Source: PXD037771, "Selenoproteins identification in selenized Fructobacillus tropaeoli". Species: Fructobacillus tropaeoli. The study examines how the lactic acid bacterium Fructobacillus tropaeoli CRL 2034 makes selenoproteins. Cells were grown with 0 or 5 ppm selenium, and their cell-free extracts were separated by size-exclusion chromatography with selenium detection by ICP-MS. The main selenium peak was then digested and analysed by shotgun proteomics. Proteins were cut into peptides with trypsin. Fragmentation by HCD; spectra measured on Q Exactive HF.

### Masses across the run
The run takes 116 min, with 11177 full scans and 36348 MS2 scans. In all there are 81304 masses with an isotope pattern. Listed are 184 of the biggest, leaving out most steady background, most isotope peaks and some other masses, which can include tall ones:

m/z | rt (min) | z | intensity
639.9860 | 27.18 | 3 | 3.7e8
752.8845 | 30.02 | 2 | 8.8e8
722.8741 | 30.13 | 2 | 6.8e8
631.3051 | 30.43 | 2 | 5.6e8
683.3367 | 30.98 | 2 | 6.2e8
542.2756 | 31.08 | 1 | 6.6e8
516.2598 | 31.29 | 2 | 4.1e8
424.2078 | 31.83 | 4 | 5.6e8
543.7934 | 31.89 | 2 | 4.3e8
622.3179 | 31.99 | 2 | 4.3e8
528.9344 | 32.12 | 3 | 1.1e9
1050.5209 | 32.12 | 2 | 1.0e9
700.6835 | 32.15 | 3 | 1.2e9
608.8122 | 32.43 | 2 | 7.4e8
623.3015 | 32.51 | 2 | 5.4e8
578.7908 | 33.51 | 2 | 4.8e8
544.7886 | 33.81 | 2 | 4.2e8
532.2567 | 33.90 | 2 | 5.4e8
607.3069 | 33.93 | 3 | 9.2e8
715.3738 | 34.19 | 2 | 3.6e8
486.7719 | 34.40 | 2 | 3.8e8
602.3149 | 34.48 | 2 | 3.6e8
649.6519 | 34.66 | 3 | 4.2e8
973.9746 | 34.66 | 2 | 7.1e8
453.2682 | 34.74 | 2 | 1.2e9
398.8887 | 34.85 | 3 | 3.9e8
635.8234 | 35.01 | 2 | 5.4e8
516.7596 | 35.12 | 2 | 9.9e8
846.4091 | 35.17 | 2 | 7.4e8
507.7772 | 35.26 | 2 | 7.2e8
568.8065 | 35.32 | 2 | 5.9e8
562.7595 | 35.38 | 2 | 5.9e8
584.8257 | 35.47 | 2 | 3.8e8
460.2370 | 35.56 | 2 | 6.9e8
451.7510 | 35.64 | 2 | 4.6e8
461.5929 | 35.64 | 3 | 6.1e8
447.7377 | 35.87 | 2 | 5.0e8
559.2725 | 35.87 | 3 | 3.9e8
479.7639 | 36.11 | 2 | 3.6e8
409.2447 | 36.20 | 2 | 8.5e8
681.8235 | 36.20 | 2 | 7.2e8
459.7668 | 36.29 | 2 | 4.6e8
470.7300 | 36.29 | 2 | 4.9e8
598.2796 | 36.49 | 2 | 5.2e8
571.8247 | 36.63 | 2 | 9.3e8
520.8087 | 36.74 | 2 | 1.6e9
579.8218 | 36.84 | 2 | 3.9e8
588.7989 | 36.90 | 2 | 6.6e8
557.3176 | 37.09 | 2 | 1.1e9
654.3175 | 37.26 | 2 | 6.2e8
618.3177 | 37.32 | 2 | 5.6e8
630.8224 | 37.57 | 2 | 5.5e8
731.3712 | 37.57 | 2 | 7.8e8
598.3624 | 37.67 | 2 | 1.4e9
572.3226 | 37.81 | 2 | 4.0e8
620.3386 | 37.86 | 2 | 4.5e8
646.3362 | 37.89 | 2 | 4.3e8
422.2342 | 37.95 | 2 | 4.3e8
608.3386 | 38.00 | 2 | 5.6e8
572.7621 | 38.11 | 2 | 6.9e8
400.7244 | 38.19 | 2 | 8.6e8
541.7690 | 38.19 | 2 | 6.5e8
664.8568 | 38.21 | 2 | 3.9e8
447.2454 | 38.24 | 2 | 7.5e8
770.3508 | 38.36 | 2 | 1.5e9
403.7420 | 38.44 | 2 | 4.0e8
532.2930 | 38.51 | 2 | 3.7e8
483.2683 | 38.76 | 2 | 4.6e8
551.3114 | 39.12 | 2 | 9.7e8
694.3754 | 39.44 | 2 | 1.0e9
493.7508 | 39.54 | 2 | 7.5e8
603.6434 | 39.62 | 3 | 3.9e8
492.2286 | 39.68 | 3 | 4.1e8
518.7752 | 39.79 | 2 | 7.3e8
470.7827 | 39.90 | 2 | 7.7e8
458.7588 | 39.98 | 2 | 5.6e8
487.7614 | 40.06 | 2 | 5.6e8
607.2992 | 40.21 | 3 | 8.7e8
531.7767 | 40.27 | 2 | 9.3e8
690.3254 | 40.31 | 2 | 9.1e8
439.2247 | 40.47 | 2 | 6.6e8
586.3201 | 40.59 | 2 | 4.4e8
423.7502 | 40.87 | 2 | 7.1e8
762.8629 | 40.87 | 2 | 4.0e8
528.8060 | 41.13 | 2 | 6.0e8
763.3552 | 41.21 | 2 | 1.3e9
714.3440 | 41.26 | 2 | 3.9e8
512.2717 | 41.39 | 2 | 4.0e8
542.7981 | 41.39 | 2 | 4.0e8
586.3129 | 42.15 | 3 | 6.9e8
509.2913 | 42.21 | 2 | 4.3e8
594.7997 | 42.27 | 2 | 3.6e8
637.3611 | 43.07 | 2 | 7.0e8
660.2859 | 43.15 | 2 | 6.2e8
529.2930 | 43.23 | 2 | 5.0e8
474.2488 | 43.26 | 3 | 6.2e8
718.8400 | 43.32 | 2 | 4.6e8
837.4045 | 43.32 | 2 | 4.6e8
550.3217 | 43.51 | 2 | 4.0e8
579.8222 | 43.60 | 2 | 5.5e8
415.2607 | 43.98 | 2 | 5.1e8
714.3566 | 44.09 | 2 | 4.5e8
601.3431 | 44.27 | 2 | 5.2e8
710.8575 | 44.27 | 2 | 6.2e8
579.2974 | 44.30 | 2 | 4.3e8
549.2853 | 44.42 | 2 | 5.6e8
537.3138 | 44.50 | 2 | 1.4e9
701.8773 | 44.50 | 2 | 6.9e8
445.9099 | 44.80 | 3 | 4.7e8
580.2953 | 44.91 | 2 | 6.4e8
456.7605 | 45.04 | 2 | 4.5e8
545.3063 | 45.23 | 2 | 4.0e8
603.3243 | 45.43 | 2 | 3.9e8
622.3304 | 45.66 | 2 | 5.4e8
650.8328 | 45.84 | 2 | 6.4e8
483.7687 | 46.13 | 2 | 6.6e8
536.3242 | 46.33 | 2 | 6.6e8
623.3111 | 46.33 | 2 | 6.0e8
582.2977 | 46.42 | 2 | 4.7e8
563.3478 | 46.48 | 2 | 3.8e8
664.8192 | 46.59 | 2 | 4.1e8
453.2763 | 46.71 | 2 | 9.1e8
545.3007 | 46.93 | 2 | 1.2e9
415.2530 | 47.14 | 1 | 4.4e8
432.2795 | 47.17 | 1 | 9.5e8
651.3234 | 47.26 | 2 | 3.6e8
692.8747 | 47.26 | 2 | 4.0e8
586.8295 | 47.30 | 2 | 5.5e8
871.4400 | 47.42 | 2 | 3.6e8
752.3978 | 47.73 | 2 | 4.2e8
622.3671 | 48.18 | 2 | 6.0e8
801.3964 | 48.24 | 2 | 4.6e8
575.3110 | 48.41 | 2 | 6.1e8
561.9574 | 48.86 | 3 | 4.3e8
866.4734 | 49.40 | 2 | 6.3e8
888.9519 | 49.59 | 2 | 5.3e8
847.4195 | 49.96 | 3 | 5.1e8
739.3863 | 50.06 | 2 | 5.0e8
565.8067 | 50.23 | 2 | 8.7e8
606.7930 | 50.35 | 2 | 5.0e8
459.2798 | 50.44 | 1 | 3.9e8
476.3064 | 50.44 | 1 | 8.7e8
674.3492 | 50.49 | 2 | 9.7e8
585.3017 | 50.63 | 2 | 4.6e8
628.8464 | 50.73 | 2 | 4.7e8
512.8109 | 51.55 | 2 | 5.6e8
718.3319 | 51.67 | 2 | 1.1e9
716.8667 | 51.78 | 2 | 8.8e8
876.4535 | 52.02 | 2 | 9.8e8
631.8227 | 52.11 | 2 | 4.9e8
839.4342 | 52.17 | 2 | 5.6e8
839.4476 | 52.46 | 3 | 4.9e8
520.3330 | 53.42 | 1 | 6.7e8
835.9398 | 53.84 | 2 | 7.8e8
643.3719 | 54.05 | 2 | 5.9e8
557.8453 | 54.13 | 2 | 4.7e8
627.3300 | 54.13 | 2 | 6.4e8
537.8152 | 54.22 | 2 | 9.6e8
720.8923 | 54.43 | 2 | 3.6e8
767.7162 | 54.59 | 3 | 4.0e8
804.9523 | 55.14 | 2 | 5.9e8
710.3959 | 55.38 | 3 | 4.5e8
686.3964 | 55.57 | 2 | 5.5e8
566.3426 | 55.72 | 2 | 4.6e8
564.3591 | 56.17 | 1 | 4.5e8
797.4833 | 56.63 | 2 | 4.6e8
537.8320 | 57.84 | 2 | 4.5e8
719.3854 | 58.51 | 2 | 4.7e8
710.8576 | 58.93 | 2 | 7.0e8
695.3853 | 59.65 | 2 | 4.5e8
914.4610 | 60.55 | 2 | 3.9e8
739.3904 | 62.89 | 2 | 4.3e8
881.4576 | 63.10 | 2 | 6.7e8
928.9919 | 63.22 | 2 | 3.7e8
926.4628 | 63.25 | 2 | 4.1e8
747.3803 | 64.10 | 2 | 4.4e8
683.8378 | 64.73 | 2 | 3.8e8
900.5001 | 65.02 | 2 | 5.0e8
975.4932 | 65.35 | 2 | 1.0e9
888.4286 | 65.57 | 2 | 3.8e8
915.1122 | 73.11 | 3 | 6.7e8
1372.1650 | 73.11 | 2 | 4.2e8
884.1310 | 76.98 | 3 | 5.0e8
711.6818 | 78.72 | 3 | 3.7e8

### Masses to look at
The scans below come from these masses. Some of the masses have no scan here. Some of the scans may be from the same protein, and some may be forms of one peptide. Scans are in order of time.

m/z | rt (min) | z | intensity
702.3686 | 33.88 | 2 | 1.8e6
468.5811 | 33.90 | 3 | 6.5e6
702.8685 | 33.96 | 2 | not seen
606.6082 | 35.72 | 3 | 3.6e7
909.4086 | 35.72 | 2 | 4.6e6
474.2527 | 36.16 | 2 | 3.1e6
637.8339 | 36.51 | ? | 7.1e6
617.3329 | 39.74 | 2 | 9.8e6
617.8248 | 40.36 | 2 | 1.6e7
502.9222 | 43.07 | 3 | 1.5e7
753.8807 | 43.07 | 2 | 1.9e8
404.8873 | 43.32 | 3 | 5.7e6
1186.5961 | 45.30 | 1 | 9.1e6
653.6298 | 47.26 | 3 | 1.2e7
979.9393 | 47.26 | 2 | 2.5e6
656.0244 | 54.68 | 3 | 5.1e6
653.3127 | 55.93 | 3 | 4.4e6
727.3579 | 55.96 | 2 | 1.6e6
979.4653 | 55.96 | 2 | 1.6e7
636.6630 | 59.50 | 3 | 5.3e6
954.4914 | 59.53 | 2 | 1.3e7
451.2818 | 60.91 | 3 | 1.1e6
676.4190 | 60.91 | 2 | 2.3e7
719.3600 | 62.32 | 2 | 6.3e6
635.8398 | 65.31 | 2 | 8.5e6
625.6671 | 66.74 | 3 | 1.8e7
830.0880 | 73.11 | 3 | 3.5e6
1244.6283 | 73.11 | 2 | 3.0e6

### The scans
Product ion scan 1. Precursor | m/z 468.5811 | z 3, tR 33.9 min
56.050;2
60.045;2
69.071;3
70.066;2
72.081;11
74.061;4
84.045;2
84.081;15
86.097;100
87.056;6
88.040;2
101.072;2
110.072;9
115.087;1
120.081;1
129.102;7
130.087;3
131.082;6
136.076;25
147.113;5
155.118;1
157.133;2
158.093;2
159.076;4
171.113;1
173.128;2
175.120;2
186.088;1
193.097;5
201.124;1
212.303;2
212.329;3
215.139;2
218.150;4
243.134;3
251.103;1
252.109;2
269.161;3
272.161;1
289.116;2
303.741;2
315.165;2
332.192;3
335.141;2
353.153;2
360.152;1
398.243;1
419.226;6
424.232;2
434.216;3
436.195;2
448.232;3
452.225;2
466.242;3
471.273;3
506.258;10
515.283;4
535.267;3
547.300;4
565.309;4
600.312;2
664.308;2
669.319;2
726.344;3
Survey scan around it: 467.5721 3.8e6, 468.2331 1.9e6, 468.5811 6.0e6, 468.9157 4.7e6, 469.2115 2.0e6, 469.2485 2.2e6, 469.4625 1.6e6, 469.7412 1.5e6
Assignments: y1 147.113 | y1++ 74.061 | y2 218.150 | y3 332.192 | y4 419.226 | y5 506.258 | y6 669.319 | y7 726.344 | b2 171.113 | b5 466.242 | b6 565.309 | y1-H2O 129.102 | y1-NH3 130.087 | y2-NH3 201.124 | y3-NH3 315.165 | b5-H2O 448.232 | b6-H2O 547.300 | int. NA-CO 158.093 | int. NA 186.088 | int. YS 251.103 | int. GGH 252.109 | int. SSN 289.116 | int. SSNA 360.152 | imm(S) 60.045 | imm(V) 72.081 | imm(K-NH3) 84.081 | imm(L/I) 86.097 | imm(N) 87.056 | imm(H) 110.072 | imm(Y) 136.076
Proposed sequence: LGGHTVLGYSSNAK - firm, 99%
From: Pyrroline-5-carboxylate reductase (proC, A0ABN9YMD9)
Probably co-isolated: SALEVNM[+15.9949]R, 2+, precursor 468.23. Ions: b2 159.076 | y1 175.120 | b3 272.161 | y3 436.195 | y4 535.267 | y5 664.308

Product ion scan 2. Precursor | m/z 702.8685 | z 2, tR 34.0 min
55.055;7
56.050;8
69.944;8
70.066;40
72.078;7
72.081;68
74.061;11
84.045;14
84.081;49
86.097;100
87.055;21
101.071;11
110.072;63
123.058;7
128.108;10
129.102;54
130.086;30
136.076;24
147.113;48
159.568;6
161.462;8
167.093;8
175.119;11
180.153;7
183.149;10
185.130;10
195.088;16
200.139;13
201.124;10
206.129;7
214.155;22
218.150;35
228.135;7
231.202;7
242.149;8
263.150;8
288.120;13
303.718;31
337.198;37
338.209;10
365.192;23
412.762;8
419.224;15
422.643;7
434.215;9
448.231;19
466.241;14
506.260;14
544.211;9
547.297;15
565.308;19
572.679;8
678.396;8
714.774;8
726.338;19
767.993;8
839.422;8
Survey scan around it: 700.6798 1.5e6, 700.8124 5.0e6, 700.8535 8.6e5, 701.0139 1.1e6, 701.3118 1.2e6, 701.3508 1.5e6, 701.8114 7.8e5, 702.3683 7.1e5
Assignments: y1 147.113 | y2 218.150 | y4 419.224 | y5 506.260 | y7 726.338 | y8 839.422 | b3 228.135 | b4 365.192 | b5 466.241 | b6 565.308 | b7 678.396 | y1-H2O 129.102 | y1-NH3 130.086 | y2-NH3 201.124 | b5-H2O 448.231 | b6-H2O 547.297 | a3 200.139 | a4 337.198 | int. GH-CO 167.093 | int. GH 195.088 | imm(V) 72.081 | imm(T) 74.061 | imm(K-NH3) 84.081 | imm(L/I) 86.097 | imm(N) 87.055 | imm(H) 110.072 | imm(Y) 136.076
Proposed sequence: LGGHTVLGYSSNAK selected as M+1 - firm, 99%
From: Pyrroline-5-carboxylate reductase (proC, A0ABN9YMD9)

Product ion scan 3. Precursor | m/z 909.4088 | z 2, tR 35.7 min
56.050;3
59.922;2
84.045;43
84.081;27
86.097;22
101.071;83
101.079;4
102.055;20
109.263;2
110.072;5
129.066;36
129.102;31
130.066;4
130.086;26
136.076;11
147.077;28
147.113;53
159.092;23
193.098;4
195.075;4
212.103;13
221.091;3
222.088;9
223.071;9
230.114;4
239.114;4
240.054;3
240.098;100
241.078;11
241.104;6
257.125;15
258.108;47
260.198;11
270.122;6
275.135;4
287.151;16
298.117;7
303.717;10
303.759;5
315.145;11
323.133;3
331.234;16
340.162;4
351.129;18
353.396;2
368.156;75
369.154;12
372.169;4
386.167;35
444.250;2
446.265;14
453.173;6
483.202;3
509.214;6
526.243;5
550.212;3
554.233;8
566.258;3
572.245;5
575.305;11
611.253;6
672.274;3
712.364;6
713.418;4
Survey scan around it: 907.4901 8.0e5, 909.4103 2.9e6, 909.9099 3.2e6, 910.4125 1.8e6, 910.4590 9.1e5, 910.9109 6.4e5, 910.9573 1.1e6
Assignments: y1 147.113 | y2 260.198 | y3 331.234 | y4 446.265 | y5 575.305 | y6 712.364 | b2 258.108 | b3 386.167 | b4 572.245 | y1-H2O 129.102 | y1-NH3 130.086 | b2-H2O 240.098 | b3-H2O 368.156 | b4-H2O 554.233 | b5-H2O 611.253 | a1 102.055 | a2 230.114 | int. GY-CO 193.098 | int. GY 221.091 | int. QQ 257.125 | int. QW-CO 287.151 | int. QW 315.145 | int. QWG 372.169 | int. AHED 453.173 | imm(E-H2O) 84.045 | imm(K-NH3) 84.081 | imm(L/I) 86.097 | imm(Q) 101.071 | imm(H) 110.072 | imm(Y) 136.076 | imm(W) 159.092
Proposed sequence: EQQWGYDQAHEDAIK - firm, 99%
From: Large-conductance mechanosensitive channel (MscL) (R53137_KAKDMLNK_00265, A0ABN9YL26)

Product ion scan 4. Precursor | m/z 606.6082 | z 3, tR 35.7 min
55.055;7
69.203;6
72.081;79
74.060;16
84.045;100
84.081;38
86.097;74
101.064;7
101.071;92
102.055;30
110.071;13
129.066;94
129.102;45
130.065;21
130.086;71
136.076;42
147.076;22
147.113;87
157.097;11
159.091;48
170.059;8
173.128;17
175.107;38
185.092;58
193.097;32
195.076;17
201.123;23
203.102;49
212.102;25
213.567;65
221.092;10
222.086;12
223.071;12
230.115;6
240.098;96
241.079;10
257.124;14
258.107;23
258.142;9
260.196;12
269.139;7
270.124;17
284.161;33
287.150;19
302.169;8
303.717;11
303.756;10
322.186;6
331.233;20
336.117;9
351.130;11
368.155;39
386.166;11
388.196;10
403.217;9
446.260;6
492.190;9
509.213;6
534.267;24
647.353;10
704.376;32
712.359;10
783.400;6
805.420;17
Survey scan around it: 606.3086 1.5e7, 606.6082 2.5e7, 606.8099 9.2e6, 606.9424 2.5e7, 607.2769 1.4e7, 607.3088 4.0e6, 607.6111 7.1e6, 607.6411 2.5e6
The same neutral mass as scan 3, at another charge and at about the same time. The peaks in common include scan 3's b2, b3, y1, y2, y3, y4 and y6.
Assignments: y1 147.113 | y1++ 74.060 | y2 260.196 | y3 331.233 | y4 446.260 | y6 712.359 | y7 783.400 | b2 258.107 | b3 386.166 | y1-H2O 129.102 | y1-NH3 130.086 | b2-H2O 240.098 | b2-NH3 241.079 | b3-H2O 368.155 | a1 102.055 | a2 230.115 | int. GYD 336.117 | imm(E-H2O) 84.045 | imm(K-NH3) 84.081 | imm(L/I) 86.097 | imm(Q) 101.071 | imm(H) 110.071 | imm(Y) 136.076 | imm(W) 159.091
Proposed sequence: EQQWGYDQAHEDAIK - firm, 99%
From: Large-conductance mechanosensitive channel (MscL) (R53137_KAKDMLNK_00265, A0ABN9YL26)

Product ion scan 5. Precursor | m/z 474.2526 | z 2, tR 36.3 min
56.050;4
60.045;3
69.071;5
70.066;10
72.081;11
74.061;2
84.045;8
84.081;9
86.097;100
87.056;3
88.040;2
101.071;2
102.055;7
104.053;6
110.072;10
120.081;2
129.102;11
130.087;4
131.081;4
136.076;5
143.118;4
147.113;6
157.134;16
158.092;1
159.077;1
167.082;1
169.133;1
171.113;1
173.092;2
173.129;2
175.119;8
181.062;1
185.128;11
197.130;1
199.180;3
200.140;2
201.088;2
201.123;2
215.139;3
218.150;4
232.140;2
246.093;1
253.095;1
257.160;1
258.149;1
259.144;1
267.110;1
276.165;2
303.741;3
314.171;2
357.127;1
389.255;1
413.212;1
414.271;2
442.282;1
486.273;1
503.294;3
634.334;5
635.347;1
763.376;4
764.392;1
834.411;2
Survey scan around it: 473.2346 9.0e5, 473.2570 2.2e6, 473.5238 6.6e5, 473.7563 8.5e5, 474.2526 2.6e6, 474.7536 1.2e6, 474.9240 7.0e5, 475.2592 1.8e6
Assignments: y1 175.119 | y2 276.165 | y4 503.294 | y5 634.334 | y6 763.376 | y7 834.411 | b2 185.128 | b3 314.171 | y1-NH3 158.092 | a2 157.134 | int. AE-CO 173.092 | int. LT-H2O 197.130 | int. AE 201.088 | int. LT 215.139 | int. MN 246.093 | imm(T) 74.061 | imm(E-H2O) 84.045 | imm(L/I) 86.097 | imm(N) 87.056 | imm(E) 102.055 | imm(M) 104.053
Proposed sequence: IAEMNLTR - firm, 99%
From: Uncharacterized protein (FTRO_0080540, A0A3F3HHP8)

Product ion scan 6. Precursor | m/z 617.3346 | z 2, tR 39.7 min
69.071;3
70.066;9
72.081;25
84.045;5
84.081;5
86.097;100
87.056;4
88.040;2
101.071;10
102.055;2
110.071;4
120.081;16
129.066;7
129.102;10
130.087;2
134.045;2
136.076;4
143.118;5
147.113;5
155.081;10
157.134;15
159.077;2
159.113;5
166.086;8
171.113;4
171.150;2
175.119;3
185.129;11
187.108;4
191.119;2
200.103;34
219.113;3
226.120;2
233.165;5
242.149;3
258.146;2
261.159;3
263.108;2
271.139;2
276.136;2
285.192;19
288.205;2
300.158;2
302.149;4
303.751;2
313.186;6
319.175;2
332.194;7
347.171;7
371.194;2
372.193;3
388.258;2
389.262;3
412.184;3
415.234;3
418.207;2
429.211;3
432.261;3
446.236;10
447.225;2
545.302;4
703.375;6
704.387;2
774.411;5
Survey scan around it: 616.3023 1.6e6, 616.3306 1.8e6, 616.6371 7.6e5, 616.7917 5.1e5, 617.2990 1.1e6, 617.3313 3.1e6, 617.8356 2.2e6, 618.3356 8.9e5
Assignments: y1 147.113 | y3 332.194 | y4 446.236 | y5 545.302 | y7 703.375 | y8 774.411 | b2 129.066 | b3 200.103 | b4 313.186 | y1-H2O 129.102 | y1-NH3 130.087 | y2-NH3 258.146 | y4-NH3 429.211 | y6-NH3++ 300.158 | a2 101.071 | a4 285.192 | int. AV-CO 143.118 | int. AI-CO 157.134 | int. AS 159.077 | int. AV 171.113 | int. AI 185.129 | int. FA-CO 191.119 | int. FA 219.113 | int. IF-CO 233.165 | int. GAI 242.149 | int. IF 261.159 | int. VNG 271.139 | imm(V) 72.081 | imm(Q-NH3) 84.045 | imm(K-NH3) 84.081 | imm(L/I) 86.097 | imm(N) 87.056 | imm(F) 120.081
Proposed sequence: AGAIFASAVNGQK - firm, 99%
From: asparaginase (R53137_KAKDMLNK_00668, A0ABN9YSY0)

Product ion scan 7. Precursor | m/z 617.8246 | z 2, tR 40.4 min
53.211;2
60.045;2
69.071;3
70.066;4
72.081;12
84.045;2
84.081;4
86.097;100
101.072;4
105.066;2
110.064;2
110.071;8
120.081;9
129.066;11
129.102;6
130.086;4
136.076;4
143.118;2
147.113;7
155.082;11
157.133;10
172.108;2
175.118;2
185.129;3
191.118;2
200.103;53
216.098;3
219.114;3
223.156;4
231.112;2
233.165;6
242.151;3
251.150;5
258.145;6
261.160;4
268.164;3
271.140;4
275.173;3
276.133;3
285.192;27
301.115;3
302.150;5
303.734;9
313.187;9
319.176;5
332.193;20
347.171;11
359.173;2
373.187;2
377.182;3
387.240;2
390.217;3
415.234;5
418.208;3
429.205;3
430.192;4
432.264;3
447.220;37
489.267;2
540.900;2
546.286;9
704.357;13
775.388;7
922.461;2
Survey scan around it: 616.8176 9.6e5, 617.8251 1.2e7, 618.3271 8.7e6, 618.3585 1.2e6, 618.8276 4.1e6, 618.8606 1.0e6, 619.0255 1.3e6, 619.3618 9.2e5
Compared with scan 6, this peptide measures about 0.98 Da heavier. The peaks in common include that scan's b2, b3, b4, y1 and y3. Moved by the same mass: scan 6's y4 to 447.220, y5 to 546.286, y7 to 704.357, y8 to 775.388.
Assignments: y1 147.113 | y2 275.173 | y3 332.193 | y4 447.220 | y5 546.286 | y7 704.357 | y8 775.388 | y9 922.461 | b2 129.066 | b3 200.103 | b4 313.187 | y1-H2O 129.102 | y1-NH3 130.086 | y2-NH3 258.145 | y4-NH3 430.192 | a2 101.072 | a3 172.108 | a4 285.192 | int. AI-CO 157.133 | int. AI 185.129 | int. FA-CO 191.118 | int. FA 219.114 | int. IF-CO 233.165 | int. GAI 242.151 | int. IF 261.160 | int. N[+0.9840]GQ 301.115 | int. FASA 377.182 | imm(S) 60.045 | imm(V) 72.081 | imm(Q-NH3) 84.045 | imm(K-NH3) 84.081 | imm(L/I) 86.097 | imm(F) 120.081
Proposed sequence: AGAIFASAVN[+0.9840]GQK - firm, 99%
From: asparaginase (R53137_KAKDMLNK_00668, A0ABN9YSY0)

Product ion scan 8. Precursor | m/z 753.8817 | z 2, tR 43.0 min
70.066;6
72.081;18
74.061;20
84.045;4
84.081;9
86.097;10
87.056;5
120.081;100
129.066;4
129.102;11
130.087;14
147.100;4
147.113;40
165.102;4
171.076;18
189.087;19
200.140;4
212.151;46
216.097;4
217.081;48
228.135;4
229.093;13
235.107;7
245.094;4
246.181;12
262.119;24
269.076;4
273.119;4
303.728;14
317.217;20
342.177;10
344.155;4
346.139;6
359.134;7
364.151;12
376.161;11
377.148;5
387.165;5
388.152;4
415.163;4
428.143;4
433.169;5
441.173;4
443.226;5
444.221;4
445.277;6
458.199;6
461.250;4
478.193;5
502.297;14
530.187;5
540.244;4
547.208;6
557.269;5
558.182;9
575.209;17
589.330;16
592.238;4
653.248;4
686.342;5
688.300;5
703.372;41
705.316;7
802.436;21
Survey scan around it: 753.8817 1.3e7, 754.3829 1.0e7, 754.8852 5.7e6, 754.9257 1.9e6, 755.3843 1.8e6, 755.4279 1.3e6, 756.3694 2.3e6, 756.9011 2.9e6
Assignments: y1 147.113 | y3 461.250 | y6 802.436 | b2 235.107 | b3 364.151 | b4 478.193 | b5 592.238 | b6 705.316 | y1-H2O 129.102 | y1-NH3 130.087 | y3-NH3 444.221 | b3-H2O 346.139 | b5-NH3 575.209 | b6-NH3 688.300 | int. NNL 342.177 | imm(E-H2O) 84.045 | imm(K-NH3) 84.081 | imm(L/I) 86.097 | imm(N) 87.056 | imm(F) 120.081
Proposed sequence: SFENNLIIDWQK - firm, 99%
From: Uncharacterized protein (FTRO_0080540, A0A3F3HHP8)

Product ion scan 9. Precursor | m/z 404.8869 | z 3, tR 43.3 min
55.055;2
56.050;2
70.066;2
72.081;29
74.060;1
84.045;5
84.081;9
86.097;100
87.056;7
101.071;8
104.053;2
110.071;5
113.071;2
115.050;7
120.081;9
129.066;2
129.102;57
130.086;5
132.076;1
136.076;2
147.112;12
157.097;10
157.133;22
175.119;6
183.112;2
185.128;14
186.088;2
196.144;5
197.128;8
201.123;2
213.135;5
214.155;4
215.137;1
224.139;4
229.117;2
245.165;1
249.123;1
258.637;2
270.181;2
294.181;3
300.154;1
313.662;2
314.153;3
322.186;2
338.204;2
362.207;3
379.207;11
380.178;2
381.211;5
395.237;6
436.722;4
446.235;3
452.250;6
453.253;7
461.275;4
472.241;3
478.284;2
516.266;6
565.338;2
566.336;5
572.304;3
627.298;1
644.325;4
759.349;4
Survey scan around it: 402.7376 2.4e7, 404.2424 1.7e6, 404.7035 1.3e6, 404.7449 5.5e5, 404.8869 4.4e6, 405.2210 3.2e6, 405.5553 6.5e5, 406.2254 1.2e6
Assignments: y1 175.119 | y2 322.186 | y3 379.207 | y4 516.266 | y4++ 258.637 | y5 644.325 | y6 759.349 | y6++ 380.178 | y7++ 436.722 | y8++ 472.241 | b2 157.097 | b3 270.181 | b9++ 446.235 | y5-NH3 627.298 | y5-NH3++ 314.153 | a2 129.102 | int. LA-CO 157.133 | int. LA 185.128 | int. LD-CO 201.123 | int. LD 229.117 | int. ALD 300.154 | imm(V) 72.081 | imm(Q-NH3) 84.045 | imm(L/I) 86.097 | imm(Q) 101.071 | imm(H) 110.071 | imm(F) 120.081
Proposed sequence: GVLALDQHGFR - firm, 99%
From: Pyrroline-5-carboxylate reductase (proC, A0ABN9YMD9)

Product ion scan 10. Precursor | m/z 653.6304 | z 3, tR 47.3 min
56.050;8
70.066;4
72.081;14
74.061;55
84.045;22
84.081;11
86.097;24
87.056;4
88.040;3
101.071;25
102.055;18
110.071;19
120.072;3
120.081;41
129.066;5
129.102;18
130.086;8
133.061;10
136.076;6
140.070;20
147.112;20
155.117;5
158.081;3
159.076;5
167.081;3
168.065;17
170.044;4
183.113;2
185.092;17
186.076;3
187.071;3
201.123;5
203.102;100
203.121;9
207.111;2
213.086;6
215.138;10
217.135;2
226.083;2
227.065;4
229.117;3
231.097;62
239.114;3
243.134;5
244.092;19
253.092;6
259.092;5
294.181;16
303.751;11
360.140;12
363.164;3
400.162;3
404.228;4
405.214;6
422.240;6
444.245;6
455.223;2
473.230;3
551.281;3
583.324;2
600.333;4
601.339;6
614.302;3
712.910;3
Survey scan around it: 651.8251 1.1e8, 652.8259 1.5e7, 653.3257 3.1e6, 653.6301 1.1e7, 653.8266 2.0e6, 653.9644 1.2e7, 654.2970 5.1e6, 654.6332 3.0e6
Assignments: y1 147.112 | y1++ 74.061 | y2 294.181 | y3 422.240 | y4 551.281 | b2 231.097 | b3 360.140 | b4 473.230 | y1-H2O 129.102 | y1-NH3 130.086 | y3-H2O 404.228 | y3-NH3 405.214 | b2-H2O 213.086 | a2 203.102 | int. EL-CO 215.138 | int. HT 239.114 | int. EL 243.134 | int. DH 253.092 | int. EE 259.092 | int. FDH 400.162 | imm(E-H2O) 84.045 | imm(K-NH3) 84.081 | imm(L/I) 86.097 | imm(N) 87.056 | imm(D) 88.040 | imm(Q) 101.071 | imm(E) 102.055 | imm(H) 110.071 | imm(F) 120.081
Proposed sequence: TEELFDHTSSNFEQFK - good, 90%
From: Large-conductance mechanosensitive channel (MscL) (R53137_KAKDMLNK_00265, A0ABN9YL26)

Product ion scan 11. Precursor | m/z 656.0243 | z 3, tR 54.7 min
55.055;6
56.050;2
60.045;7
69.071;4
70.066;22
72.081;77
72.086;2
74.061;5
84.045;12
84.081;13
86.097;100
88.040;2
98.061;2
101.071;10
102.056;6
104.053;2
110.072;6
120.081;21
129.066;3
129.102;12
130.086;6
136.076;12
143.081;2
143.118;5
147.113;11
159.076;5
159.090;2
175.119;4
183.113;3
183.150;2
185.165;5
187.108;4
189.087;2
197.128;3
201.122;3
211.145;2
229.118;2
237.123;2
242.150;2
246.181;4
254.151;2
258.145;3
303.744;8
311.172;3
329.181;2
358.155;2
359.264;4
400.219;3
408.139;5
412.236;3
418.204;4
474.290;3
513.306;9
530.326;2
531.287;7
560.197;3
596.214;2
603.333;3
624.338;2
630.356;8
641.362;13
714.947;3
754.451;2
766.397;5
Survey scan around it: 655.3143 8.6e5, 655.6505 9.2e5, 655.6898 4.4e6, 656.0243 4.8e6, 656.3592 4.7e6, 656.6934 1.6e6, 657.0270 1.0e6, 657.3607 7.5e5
Assignments: y1 147.113 | y1++ 74.061 | y2 246.181 | y3 359.264 | y4 474.290 | y5 603.333 | y6 766.397 | b3 329.181 | b4 400.219 | b5 513.306 | b6 641.362 | b7 754.451 | y1-H2O 129.102 | y1-NH3 130.086 | b2-NH3 183.113 | b3-H2O 311.172 | b6-NH3 624.338 | b8-H2O++ 412.236 | int. SA 159.076 | int. VS 187.108 | int. ST 189.087 | int. IS 201.122 | int. DL 229.118 | int. LQ 242.150 | int. SAV 258.145 | int. YED 408.139 | imm(S) 60.045 | imm(V) 72.081 | imm(E-H2O) 84.045 | imm(K-NH3) 84.081 | imm(L/I) 86.097 | imm(D) 88.040 | imm(Q) 101.071 | imm(E) 102.056 | imm(Y) 136.076
Proposed sequence: KAEALQISAVSTYEDLVK selected as M+1 - firm, 99%
From: Pyrroline-5-carboxylate reductase (proC, A0ABN9YMD9)

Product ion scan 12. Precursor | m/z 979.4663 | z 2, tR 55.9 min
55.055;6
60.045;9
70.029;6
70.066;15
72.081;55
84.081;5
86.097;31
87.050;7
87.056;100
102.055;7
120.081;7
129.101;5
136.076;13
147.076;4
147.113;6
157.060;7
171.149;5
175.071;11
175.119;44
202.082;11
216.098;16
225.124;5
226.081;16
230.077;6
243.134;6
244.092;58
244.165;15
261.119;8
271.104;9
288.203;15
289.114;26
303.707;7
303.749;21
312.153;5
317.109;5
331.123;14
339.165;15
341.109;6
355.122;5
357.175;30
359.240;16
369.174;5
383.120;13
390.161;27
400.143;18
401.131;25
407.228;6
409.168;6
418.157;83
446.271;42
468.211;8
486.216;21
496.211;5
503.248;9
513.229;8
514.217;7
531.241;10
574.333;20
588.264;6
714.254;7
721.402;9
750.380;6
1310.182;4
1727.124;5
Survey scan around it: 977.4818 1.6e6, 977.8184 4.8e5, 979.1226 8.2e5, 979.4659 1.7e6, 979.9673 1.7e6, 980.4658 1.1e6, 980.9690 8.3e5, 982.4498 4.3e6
Assignments: y1 175.119 | y2 288.203 | y3 359.240 | y4 446.271 | y5 574.333 | y6 721.402 | b2 175.071 | b3 289.114 | b4 418.157 | b5 531.241 | b6 588.264 | b2-H2O 157.060 | b3-H2O 271.104 | b4-H2O 400.143 | b4-NH3 401.131 | b5-H2O 513.229 | b5-NH3 514.217 | a1 60.045 | a2 147.076 | a3 261.119 | a4 390.161 | a5 503.248 | int. SN 202.082 | int. QS 216.098 | int. EL-H2O 225.124 | int. NE-H2O 226.081 | int. EL 243.134 | int. NE 244.092 | int. GSDG 317.109 | int. SNE 331.123 | int. NEL-H2O 339.165 | int. NEL 357.175 | imm(L/I) 86.097 | imm(N) 87.056 | imm(E) 102.055 | imm(F) 120.081 | imm(Y) 136.076
Proposed sequence: SSNELGSDGLYNFQSALR - firm, 99%
From: asparaginase (R53137_KAKDMLNK_00668, A0ABN9YSY0)

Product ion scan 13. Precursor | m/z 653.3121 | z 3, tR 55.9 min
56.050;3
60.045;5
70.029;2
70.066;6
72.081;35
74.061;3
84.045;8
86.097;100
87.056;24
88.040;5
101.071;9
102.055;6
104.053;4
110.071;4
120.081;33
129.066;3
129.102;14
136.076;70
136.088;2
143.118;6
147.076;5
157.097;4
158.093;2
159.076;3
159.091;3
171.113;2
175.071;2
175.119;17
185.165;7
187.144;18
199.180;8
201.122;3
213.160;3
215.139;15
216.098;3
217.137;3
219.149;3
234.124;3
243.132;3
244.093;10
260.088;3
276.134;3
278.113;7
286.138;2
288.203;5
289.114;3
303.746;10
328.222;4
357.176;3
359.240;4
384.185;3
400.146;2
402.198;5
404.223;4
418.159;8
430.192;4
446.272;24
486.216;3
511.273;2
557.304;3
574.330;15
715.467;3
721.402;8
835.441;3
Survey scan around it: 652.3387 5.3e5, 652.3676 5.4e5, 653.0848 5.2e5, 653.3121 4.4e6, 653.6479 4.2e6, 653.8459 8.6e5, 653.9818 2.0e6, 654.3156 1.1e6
Same neutral mass as scan 12, in a different charge state and at about the same time. Shared peaks include that scan's b3, b4, y1, y2, y3, y4, y5 and y6.
Assignments: y1 175.119 | y2 288.203 | y3 359.240 | y4 446.272 | y5 574.330 | y6 721.402 | y7 835.441 | b2 175.071 | b3 289.114 | b4 418.159 | y1-NH3 158.093 | y5-NH3 557.304 | b4-H2O 400.146 | a1 60.045 | a2 147.076 | int. LG-CO 143.118 | int. SA 159.076 | int. LG 171.113 | int. EL-CO 215.139 | int. QS 216.098 | int. EL 243.132 | int. NE 244.093 | int. GSD 260.088 | int. FQ 276.134 | int. YN 278.113 | int. DGL 286.138 | int. NEL 357.176 | imm(E-H2O) 84.045 | imm(L/I) 86.097 | imm(N) 87.056 | imm(D) 88.040 | imm(Q) 101.071 | imm(E) 102.055 | imm(F) 120.081 | imm(Y) 136.076
Proposed sequence: SSNELGSDGLYNFQSALR - firm, 99%
From: asparaginase (R53137_KAKDMLNK_00668, A0ABN9YSY0)

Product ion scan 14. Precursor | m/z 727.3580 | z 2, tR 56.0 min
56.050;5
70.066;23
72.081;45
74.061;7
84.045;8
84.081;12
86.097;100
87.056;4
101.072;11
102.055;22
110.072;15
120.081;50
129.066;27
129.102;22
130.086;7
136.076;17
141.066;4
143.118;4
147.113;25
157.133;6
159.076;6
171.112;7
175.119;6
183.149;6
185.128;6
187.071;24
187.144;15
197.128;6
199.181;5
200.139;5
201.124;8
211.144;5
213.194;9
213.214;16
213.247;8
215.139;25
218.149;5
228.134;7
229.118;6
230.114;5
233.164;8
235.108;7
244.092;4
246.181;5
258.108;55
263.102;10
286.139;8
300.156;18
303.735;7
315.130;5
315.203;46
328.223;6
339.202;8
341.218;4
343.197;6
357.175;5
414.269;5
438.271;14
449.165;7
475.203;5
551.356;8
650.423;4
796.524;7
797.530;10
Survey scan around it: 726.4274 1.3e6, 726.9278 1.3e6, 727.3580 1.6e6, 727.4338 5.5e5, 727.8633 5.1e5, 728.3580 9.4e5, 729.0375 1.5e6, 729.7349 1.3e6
Assignments: y1 147.113 | y2 218.149 | y3 315.203 | y4 414.269 | b2 187.071 | b4 449.165 | y1-H2O 129.102 | y1-NH3 130.086 | y2-H2O 200.139 | y2-NH3 201.124 | a2 159.076 | int. LT-CO 187.144 | int. VP 197.128 | int. LT 215.139 | int. DF-CO 235.108 | int. DF 263.102 | imm(P) 70.066 | imm(V) 72.081 | imm(T) 74.061 | imm(K-NH3) 84.081 | imm(L/I) 86.097 | imm(F) 120.081
Proposed sequence: ADFDVM[+15.9949]MLTVPAK - fair, 65%; ADFDVMM[+15.9949]LTVPAK - speculative, 35%
The site of the modification is ambiguous.
From: Pyrroline-5-carboxylate reductase (proC, A0ABN9YMD9)

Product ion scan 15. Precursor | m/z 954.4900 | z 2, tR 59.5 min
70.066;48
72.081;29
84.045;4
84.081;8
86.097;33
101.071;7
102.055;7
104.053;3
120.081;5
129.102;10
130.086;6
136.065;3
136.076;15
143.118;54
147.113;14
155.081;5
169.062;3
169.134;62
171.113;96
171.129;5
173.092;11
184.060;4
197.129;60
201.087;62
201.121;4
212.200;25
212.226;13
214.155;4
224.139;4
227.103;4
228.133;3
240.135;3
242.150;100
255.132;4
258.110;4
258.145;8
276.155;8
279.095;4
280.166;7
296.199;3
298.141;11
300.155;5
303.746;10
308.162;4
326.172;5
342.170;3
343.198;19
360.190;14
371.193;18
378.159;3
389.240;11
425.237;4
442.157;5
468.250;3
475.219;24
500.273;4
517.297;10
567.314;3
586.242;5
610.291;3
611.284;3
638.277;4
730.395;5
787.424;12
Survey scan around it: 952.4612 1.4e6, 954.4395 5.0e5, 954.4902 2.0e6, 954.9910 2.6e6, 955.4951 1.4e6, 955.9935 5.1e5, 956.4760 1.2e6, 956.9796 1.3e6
Assignments: y1 147.113 | y2 276.155 | y3 389.240 | y4 517.297 | y8 787.424 | b2 171.113 | b3 242.150 | b4 371.193 | b5 468.250 | b6 567.314 | y1-H2O 129.102 | y1-NH3 130.086 | y2-H2O 258.145 | y4-NH3 500.273 | b3-H2O 224.139 | a2 143.118 | a3 214.155 | a4 343.198 | int. PV-CO 169.134 | int. AE-CO 173.092 | int. PV 197.129 | int. AE 201.087 | int. EP 227.103 | int. VQ 228.133 | int. AEP 298.141 | int. EPV-H2O 308.162 | int. EPV 326.172 | int. PVY 360.190 | int. YDY 442.157 | int. PVYD 475.219 | imm(P) 70.066 | imm(V) 72.081 | imm(E-H2O) 84.045 | imm(K-NH3) 84.081 | imm(L/I) 86.097 | imm(Q) 101.071 | imm(E) 102.055 | imm(Y) 136.076
Proposed sequence: GIAEPVYDYLGGGVQLEK - firm, 99%
From: asparaginase (R53137_KAKDMLNK_00668, A0ABN9YSY0)

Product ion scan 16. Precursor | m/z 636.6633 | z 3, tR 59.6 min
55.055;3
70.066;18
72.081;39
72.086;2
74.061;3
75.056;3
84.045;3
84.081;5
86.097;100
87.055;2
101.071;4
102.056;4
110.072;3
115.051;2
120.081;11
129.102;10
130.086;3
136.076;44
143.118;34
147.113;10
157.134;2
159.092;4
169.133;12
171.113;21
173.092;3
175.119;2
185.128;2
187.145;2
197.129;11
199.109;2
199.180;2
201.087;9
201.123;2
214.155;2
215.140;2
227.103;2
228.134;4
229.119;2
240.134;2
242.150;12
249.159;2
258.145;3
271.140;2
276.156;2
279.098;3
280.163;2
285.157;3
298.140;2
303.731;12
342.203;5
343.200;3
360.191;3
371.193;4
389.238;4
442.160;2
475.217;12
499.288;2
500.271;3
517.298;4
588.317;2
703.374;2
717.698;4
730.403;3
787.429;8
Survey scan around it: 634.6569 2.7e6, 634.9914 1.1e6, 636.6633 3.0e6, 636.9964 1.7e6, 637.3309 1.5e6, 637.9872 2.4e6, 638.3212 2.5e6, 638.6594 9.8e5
Same neutral mass as scan 15, at another charge and at about the same time. Recurring here: scan 15's b2, b3, b4, y1, y2, y3, y4 and y8.
Assignments: y1 147.113 | y1++ 74.061 | y2 276.156 | y3 389.238 | y4 517.298 | y7 730.403 | y8 787.429 | b2 171.113 | b3 242.150 | b4 371.193 | y1-H2O 129.102 | y1-NH3 130.086 | y2-H2O 258.145 | y4-H2O 499.288 | y4-NH3 500.271 | a2 143.118 | a3 214.155 | a4 343.200 | int. GG-CO 87.055 | int. GG 115.051 | int. IA-CO 157.134 | int. PV-CO 169.133 | int. AE-CO 173.092 | int. IA 185.128 | int. PV 197.129 | int. EP-CO 199.109 | int. AE 201.087 | int. EP 227.103 | int. VQ 228.134 | int. GGGV 271.140 | int. YD 279.098 | int. GVQ 285.157 | int. AEP 298.140 | int. PVY 360.191 | int. YDY 442.160 | int. PVYD 475.217 | imm(P) 70.066 | imm(V) 72.081 | imm(E-H2O) 84.045 | imm(K-NH3) 84.081 | imm(L/I) 86.097 | imm(Q) 101.071 | imm(E) 102.056 | imm(Y) 136.076
Proposed sequence: GIAEPVYDYLGGGVQLEK - firm, 99%
From: asparaginase (R53137_KAKDMLNK_00668, A0ABN9YSY0)

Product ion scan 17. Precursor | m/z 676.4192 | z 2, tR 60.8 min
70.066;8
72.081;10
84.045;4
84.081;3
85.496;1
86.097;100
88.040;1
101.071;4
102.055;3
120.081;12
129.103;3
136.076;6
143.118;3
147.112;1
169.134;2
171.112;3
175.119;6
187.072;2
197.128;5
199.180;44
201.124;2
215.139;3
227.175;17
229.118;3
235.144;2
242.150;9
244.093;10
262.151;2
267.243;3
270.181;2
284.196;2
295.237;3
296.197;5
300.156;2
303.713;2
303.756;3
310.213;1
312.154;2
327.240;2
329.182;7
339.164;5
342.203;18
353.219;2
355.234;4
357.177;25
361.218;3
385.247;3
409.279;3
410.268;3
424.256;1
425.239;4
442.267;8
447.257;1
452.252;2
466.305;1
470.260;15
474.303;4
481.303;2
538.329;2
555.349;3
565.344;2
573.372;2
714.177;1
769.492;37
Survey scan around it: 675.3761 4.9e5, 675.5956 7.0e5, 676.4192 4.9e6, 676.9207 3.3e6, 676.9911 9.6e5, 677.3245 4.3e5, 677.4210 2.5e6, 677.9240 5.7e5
Assignments: y1 175.119 | y2 262.151 | y3 361.218 | y4 474.303 | y5 573.372 | y7 769.492 | y7++ 385.247 | b2 227.175 | b3 342.203 | b5 470.260 | b5-H2O 452.252 | a2 199.180 | a5 442.267 | int. GI-CO 143.118 | int. PV-CO 169.134 | int. GI 171.112 | int. DA 187.072 | int. PV 197.128 | int. LD-CO 201.124 | int. LD 229.118 | int. AGI 242.150 | int. DAG 244.093 | int. PVV 296.197 | int. LDA 300.156 | int. IPV 310.213 | int. LDAG 357.177 | int. IPVV 409.279 | imm(P) 70.066 | imm(V) 72.081 | imm(L/I) 86.097 | imm(D) 88.040
Proposed sequence: LLDAGIPVVIVSR - firm, 99%
From: asparaginase (R53137_KAKDMLNK_00668, A0ABN9YSY0)

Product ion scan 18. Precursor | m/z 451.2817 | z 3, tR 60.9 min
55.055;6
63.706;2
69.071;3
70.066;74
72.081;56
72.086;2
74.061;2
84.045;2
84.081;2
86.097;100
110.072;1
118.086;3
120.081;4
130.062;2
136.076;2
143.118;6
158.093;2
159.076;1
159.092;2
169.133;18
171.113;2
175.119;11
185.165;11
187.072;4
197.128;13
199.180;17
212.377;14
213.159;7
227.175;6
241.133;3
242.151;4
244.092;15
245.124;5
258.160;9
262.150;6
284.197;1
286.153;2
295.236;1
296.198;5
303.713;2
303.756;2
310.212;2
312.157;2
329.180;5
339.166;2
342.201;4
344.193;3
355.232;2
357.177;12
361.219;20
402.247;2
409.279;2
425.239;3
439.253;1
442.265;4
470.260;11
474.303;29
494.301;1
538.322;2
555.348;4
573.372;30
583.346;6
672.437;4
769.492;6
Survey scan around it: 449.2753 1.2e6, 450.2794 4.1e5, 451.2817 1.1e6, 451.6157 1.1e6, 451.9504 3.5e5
The same neutral mass as scan 17, at another charge and at about the same time. Recurring here: scan 17's b3, b5, y1, y2, y3, y4, y5 and y7.
Assignments: y1 175.119 | y2 262.150 | y3 361.219 | y4 474.303 | y5 573.372 | y6 672.437 | y7 769.492 | b2 227.175 | b3 342.201 | b5 470.260 | b6 583.346 | y1-NH3 158.093 | y2-NH3 245.124 | y3-NH3 344.193 | a2 199.180 | a5 442.265 | a6 555.348 | int. GI-CO 143.118 | int. DA-CO 159.076 | int. PV-CO 169.133 | int. GI 171.113 | int. VI-CO 185.165 | int. DA 187.072 | int. PV 197.128 | int. VI 213.159 | int. AGI 242.151 | int. DAG 244.092 | int. PVV 296.198 | int. IPV 310.212 | int. LDAG 357.177 | int. IPVV 409.279 | imm(P) 70.066 | imm(V) 72.081 | imm(L/I) 86.097
Proposed sequence: LLDAGIPVVIVSR - firm, 99%
From: asparaginase (R53137_KAKDMLNK_00668, A0ABN9YSY0)

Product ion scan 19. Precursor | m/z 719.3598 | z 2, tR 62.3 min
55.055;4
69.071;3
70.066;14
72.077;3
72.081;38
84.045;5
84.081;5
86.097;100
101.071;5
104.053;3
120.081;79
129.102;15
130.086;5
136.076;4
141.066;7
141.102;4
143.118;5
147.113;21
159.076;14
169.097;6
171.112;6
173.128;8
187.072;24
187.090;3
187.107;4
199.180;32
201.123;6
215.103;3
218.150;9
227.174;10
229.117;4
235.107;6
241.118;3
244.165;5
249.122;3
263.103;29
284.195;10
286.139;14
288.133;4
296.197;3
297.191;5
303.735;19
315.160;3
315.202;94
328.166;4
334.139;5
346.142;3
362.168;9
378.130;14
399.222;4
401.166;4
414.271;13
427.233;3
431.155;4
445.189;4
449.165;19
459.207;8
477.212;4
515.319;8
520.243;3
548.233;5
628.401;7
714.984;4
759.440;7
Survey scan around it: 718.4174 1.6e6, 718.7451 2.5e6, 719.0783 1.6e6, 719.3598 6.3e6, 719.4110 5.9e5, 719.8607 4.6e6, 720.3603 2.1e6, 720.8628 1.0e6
Assignments: y1 147.113 | y2 218.150 | y3 315.202 | y4 414.271 | y5 515.319 | y6 628.401 | y7 759.440 | b2 187.072 | b3 334.139 | b4 449.165 | b5 548.233 | y1-H2O 129.102 | y1-NH3 130.086 | y2-NH3 201.123 | y3-H2O 297.191 | b4-H2O 431.155 | a2 159.076 | a5 520.243 | int. PA-CO 141.102 | int. PA 169.097 | int. DV-CO 187.107 | int. DV 215.103 | int. DF-CO 235.107 | int. DF 263.103 | int. DVM 346.142 | int. FDV 362.168 | int. DFD 378.130 | imm(P) 70.066 | imm(V) 72.081 | imm(K-NH3) 84.081 | imm(L/I) 86.097 | imm(M) 104.053 | imm(F) 120.081
Proposed sequence: ADFDVMMLTVPAK - firm, 99%
From: Pyrroline-5-carboxylate reductase (proC, A0ABN9YMD9)

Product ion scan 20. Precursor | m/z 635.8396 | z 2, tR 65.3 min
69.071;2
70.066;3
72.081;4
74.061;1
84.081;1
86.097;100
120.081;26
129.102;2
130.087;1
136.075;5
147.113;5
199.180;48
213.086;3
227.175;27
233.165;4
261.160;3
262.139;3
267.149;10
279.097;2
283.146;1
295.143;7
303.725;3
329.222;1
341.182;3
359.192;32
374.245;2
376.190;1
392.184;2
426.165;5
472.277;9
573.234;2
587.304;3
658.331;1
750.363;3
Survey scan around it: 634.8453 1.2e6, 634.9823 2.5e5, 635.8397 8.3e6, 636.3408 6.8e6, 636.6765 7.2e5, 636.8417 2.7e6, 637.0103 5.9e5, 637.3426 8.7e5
Assignments: y1 147.113 | y2 262.139 | y3 359.192 | y4 472.277 | y5 587.304 | y6 750.363 | b2 227.175 | b3 374.245 | y1-H2O 129.102 | y1-NH3 130.087 | y3-H2O 341.182 | a2 199.180 | int. PD 213.086 | int. LF-CO 233.165 | int. LF 261.160 | int. FF-CO 267.149 | int. YD 279.097 | int. FF 295.143 | int. YDL 392.184 | int. FYD 426.165 | int. FFYD 573.234 | imm(P) 70.066 | imm(K-NH3) 84.081 | imm(L/I) 86.097 | imm(F) 120.081 | imm(Y) 136.075
Proposed sequence: ILFFYDLPDK - firm, 99%
From: asparaginase (R53137_KAKDMLNK_00668, A0ABN9YSY0)

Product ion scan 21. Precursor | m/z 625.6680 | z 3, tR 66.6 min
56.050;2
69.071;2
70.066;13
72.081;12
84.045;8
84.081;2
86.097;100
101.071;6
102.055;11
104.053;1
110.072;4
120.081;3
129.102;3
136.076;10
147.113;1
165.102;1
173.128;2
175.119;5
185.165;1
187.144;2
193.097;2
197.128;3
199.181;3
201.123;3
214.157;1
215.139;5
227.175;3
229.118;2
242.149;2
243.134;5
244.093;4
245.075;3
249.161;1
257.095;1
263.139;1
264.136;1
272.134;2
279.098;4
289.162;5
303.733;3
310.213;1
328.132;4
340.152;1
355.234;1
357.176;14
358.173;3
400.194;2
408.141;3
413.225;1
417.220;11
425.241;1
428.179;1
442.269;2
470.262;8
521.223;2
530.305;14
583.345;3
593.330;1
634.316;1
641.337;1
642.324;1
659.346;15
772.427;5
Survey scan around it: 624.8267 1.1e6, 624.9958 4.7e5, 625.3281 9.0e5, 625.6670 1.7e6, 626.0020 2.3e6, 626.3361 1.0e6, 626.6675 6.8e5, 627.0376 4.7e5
Assignments: nothing assigned
Proposed sequence: no reliable match

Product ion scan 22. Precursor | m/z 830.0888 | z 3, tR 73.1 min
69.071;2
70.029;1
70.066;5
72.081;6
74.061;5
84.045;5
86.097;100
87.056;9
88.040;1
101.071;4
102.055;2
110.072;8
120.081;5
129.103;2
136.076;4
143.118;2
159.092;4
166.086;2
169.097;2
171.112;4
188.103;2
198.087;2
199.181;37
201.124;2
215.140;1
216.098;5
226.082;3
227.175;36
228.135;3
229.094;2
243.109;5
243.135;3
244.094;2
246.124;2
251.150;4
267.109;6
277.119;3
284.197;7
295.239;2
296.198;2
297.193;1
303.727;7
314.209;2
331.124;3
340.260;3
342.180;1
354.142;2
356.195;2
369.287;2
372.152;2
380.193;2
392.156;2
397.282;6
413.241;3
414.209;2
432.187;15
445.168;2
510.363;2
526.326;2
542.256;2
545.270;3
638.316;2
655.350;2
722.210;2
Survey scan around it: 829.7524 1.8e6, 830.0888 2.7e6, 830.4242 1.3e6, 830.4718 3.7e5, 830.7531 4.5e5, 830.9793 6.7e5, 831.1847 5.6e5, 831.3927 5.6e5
Assignments: y1 166.086 | y3 432.187 | y4 545.270 | b2 227.175 | b3 340.260 | b4 397.282 | b5 510.363 | y2-H2O 277.119 | a2 199.181 | a4 369.287 | int. IG-CO 143.118 | int. IG 171.112 | int. NT-CO 188.103 | int. NT-H2O 198.087 | int. LE-CO 215.140 | int. NT 216.098 | int. EN-H2O 226.082 | int. LN 228.135 | int. NN 229.094 | int. NQ 243.109 | int. LE 243.135 | int. EN 244.094 | int. LH 251.150 | int. HE 267.109 | int. LIG 284.197 | int. TND 331.124 | int. LNN 342.180 | int. ENQ-H2O 354.142 | int. NQL 356.195 | int. ENQ 372.152 | int. LHE 380.193 | int. NNY 392.156 | int. IGLE 413.241 | int. NTND 445.168 | imm(T) 74.061 | imm(E-H2O) 84.045 | imm(L/I) 86.097 | imm(N) 87.056 | imm(D) 88.040 | imm(Q) 101.071 | imm(E) 102.055 | imm(H) 110.072 | imm(F) 120.081 | imm(Y) 136.076
Proposed sequence: LLIGLENQLNTNDLNNYLHEF selected as M+1 - fair, 75%
From: asparaginase (R53137_KAKDMLNK_00668, A0ABN9YSY0), if the peptide is right

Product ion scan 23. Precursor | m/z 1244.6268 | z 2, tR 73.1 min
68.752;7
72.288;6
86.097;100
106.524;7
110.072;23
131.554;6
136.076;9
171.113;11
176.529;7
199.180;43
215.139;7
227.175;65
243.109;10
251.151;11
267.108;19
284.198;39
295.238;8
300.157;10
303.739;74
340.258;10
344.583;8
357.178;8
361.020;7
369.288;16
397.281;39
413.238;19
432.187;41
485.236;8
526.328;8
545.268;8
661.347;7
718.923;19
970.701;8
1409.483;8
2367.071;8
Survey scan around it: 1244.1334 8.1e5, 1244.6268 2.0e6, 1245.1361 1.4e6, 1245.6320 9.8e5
Assignments: y3 432.187 | y4 545.268 | b2 227.175 | b3 340.258 | b4 397.281 | a2 199.180 | a4 369.288 | int. IG 171.113 | int. NQ 243.109 | int. LH 251.151 | int. HE 267.108 | int. LIG 284.198 | int. GLE 300.157 | int. LEN 357.178 | int. IGLE 413.238 | int. LENQ 485.236 | imm(L/I) 86.097 | imm(H) 110.072 | imm(Y) 136.076
Proposed sequence: LLIGLENQLNTNDLNNYLHEF selected as M+1 - speculative, 30%; LLIGLEN[+0.9840]QLNTNDLNNYLHEF - speculative, 10%; LLIGLENQLN[+0.9840]TNDLNNYLHEF - speculative, 10%; LLIGLENQLNTNDLN[+0.9840]NYLHEF - speculative, 10%
The 1 Da shift has two readings: isotope or deamidation.
From: asparaginase (R53137_KAKDMLNK_00668, A0ABN9YSY0), if the peptide is right

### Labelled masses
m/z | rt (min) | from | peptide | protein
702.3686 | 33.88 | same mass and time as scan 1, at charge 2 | LGGHTVLGYSSNAK | proC
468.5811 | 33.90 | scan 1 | LGGHTVLGYSSNAK | proC
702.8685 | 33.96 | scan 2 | LGGHTVLGYSSNAK selected as M+1 | proC
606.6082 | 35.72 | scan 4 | EQQWGYDQAHEDAIK | Large-conductance mechanosensitive channel (MscL) (A0ABN9YL26)
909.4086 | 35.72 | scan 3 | EQQWGYDQAHEDAIK | Large-conductance mechanosensitive channel (MscL) (A0ABN9YL26)
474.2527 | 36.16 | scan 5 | IAEMNLTR | Uncharacterized protein (A0A3F3HHP8)
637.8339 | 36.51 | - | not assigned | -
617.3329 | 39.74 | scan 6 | AGAIFASAVNGQK | asparaginase (A0ABN9YSY0)
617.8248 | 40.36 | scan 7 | AGAIFASAVN[+0.9840]GQK | asparaginase (A0ABN9YSY0)
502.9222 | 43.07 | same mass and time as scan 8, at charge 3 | SFENNLIIDWQK | Uncharacterized protein (A0A3F3HHP8)
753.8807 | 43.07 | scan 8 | SFENNLIIDWQK | Uncharacterized protein (A0A3F3HHP8)
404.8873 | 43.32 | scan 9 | GVLALDQHGFR | proC
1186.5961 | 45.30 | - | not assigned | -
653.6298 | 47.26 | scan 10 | TEELFDHTSSNFEQFK | Large-conductance mechanosensitive channel (MscL) (A0ABN9YL26)
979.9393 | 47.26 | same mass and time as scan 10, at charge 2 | TEELFDHTSSNFEQFK | Large-conductance mechanosensitive channel (MscL) (A0ABN9YL26)
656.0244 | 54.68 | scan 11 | KAEALQISAVSTYEDLVK selected as M+1 | proC
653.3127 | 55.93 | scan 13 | SSNELGSDGLYNFQSALR | asparaginase (A0ABN9YSY0)
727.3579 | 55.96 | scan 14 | ADFDVM[+15.9949]MLTVPAK (site uncertain) | proC
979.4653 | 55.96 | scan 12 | SSNELGSDGLYNFQSALR | asparaginase (A0ABN9YSY0)
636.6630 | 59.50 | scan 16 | GIAEPVYDYLGGGVQLEK | asparaginase (A0ABN9YSY0)
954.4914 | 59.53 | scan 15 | GIAEPVYDYLGGGVQLEK | asparaginase (A0ABN9YSY0)
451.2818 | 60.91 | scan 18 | LLDAGIPVVIVSR | asparaginase (A0ABN9YSY0)
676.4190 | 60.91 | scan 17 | LLDAGIPVVIVSR | asparaginase (A0ABN9YSY0)
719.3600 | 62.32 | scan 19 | ADFDVMMLTVPAK | proC
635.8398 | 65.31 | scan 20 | ILFFYDLPDK | asparaginase (A0ABN9YSY0)
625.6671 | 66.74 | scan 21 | not assigned | -
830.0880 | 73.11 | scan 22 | LLIGLENQLNTNDLNNYLHEF selected as M+1 (uncertain) | asparaginase (A0ABN9YSY0), if the peptide is right
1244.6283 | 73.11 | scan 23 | LLIGLENQLNTNDLNNYLHEF selected as M+1 (only a guess) | asparaginase (A0ABN9YSY0), if the peptide is right

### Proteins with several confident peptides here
- Scans 1, 2, 9, 11, 14 and 19: 4 peptides of Pyrroline-5-carboxylate reductase (proC, A0ABN9YMD9). These scans cover residues 21-65 and 230-240 of its 253 residues.
- Scans 3, 4 and 10: 2 peptides of Large-conductance mechanosensitive channel (MscL) (R53137_KAKDMLNK_00265, A0ABN9YL26). These scans cover residues 39-54 and 146-160 of its 187 residues.
- Scans 5 and 8: 2 peptides of Uncharacterized protein (FTRO_0080540, A0A3F3HHP8). These scans cover residues 3-10 and 41-52 of its 104 residues.
- Scans 6, 7, 12, 13, 15, 16, 17, 18 and 20: 5 peptides of asparaginase (R53137_KAKDMLNK_00668, A0ABN9YSY0). These scans cover residues 112-129, 182-191, 249-261 and 265-295 of its 320 residues. Scans 22 and 23 may belong here too.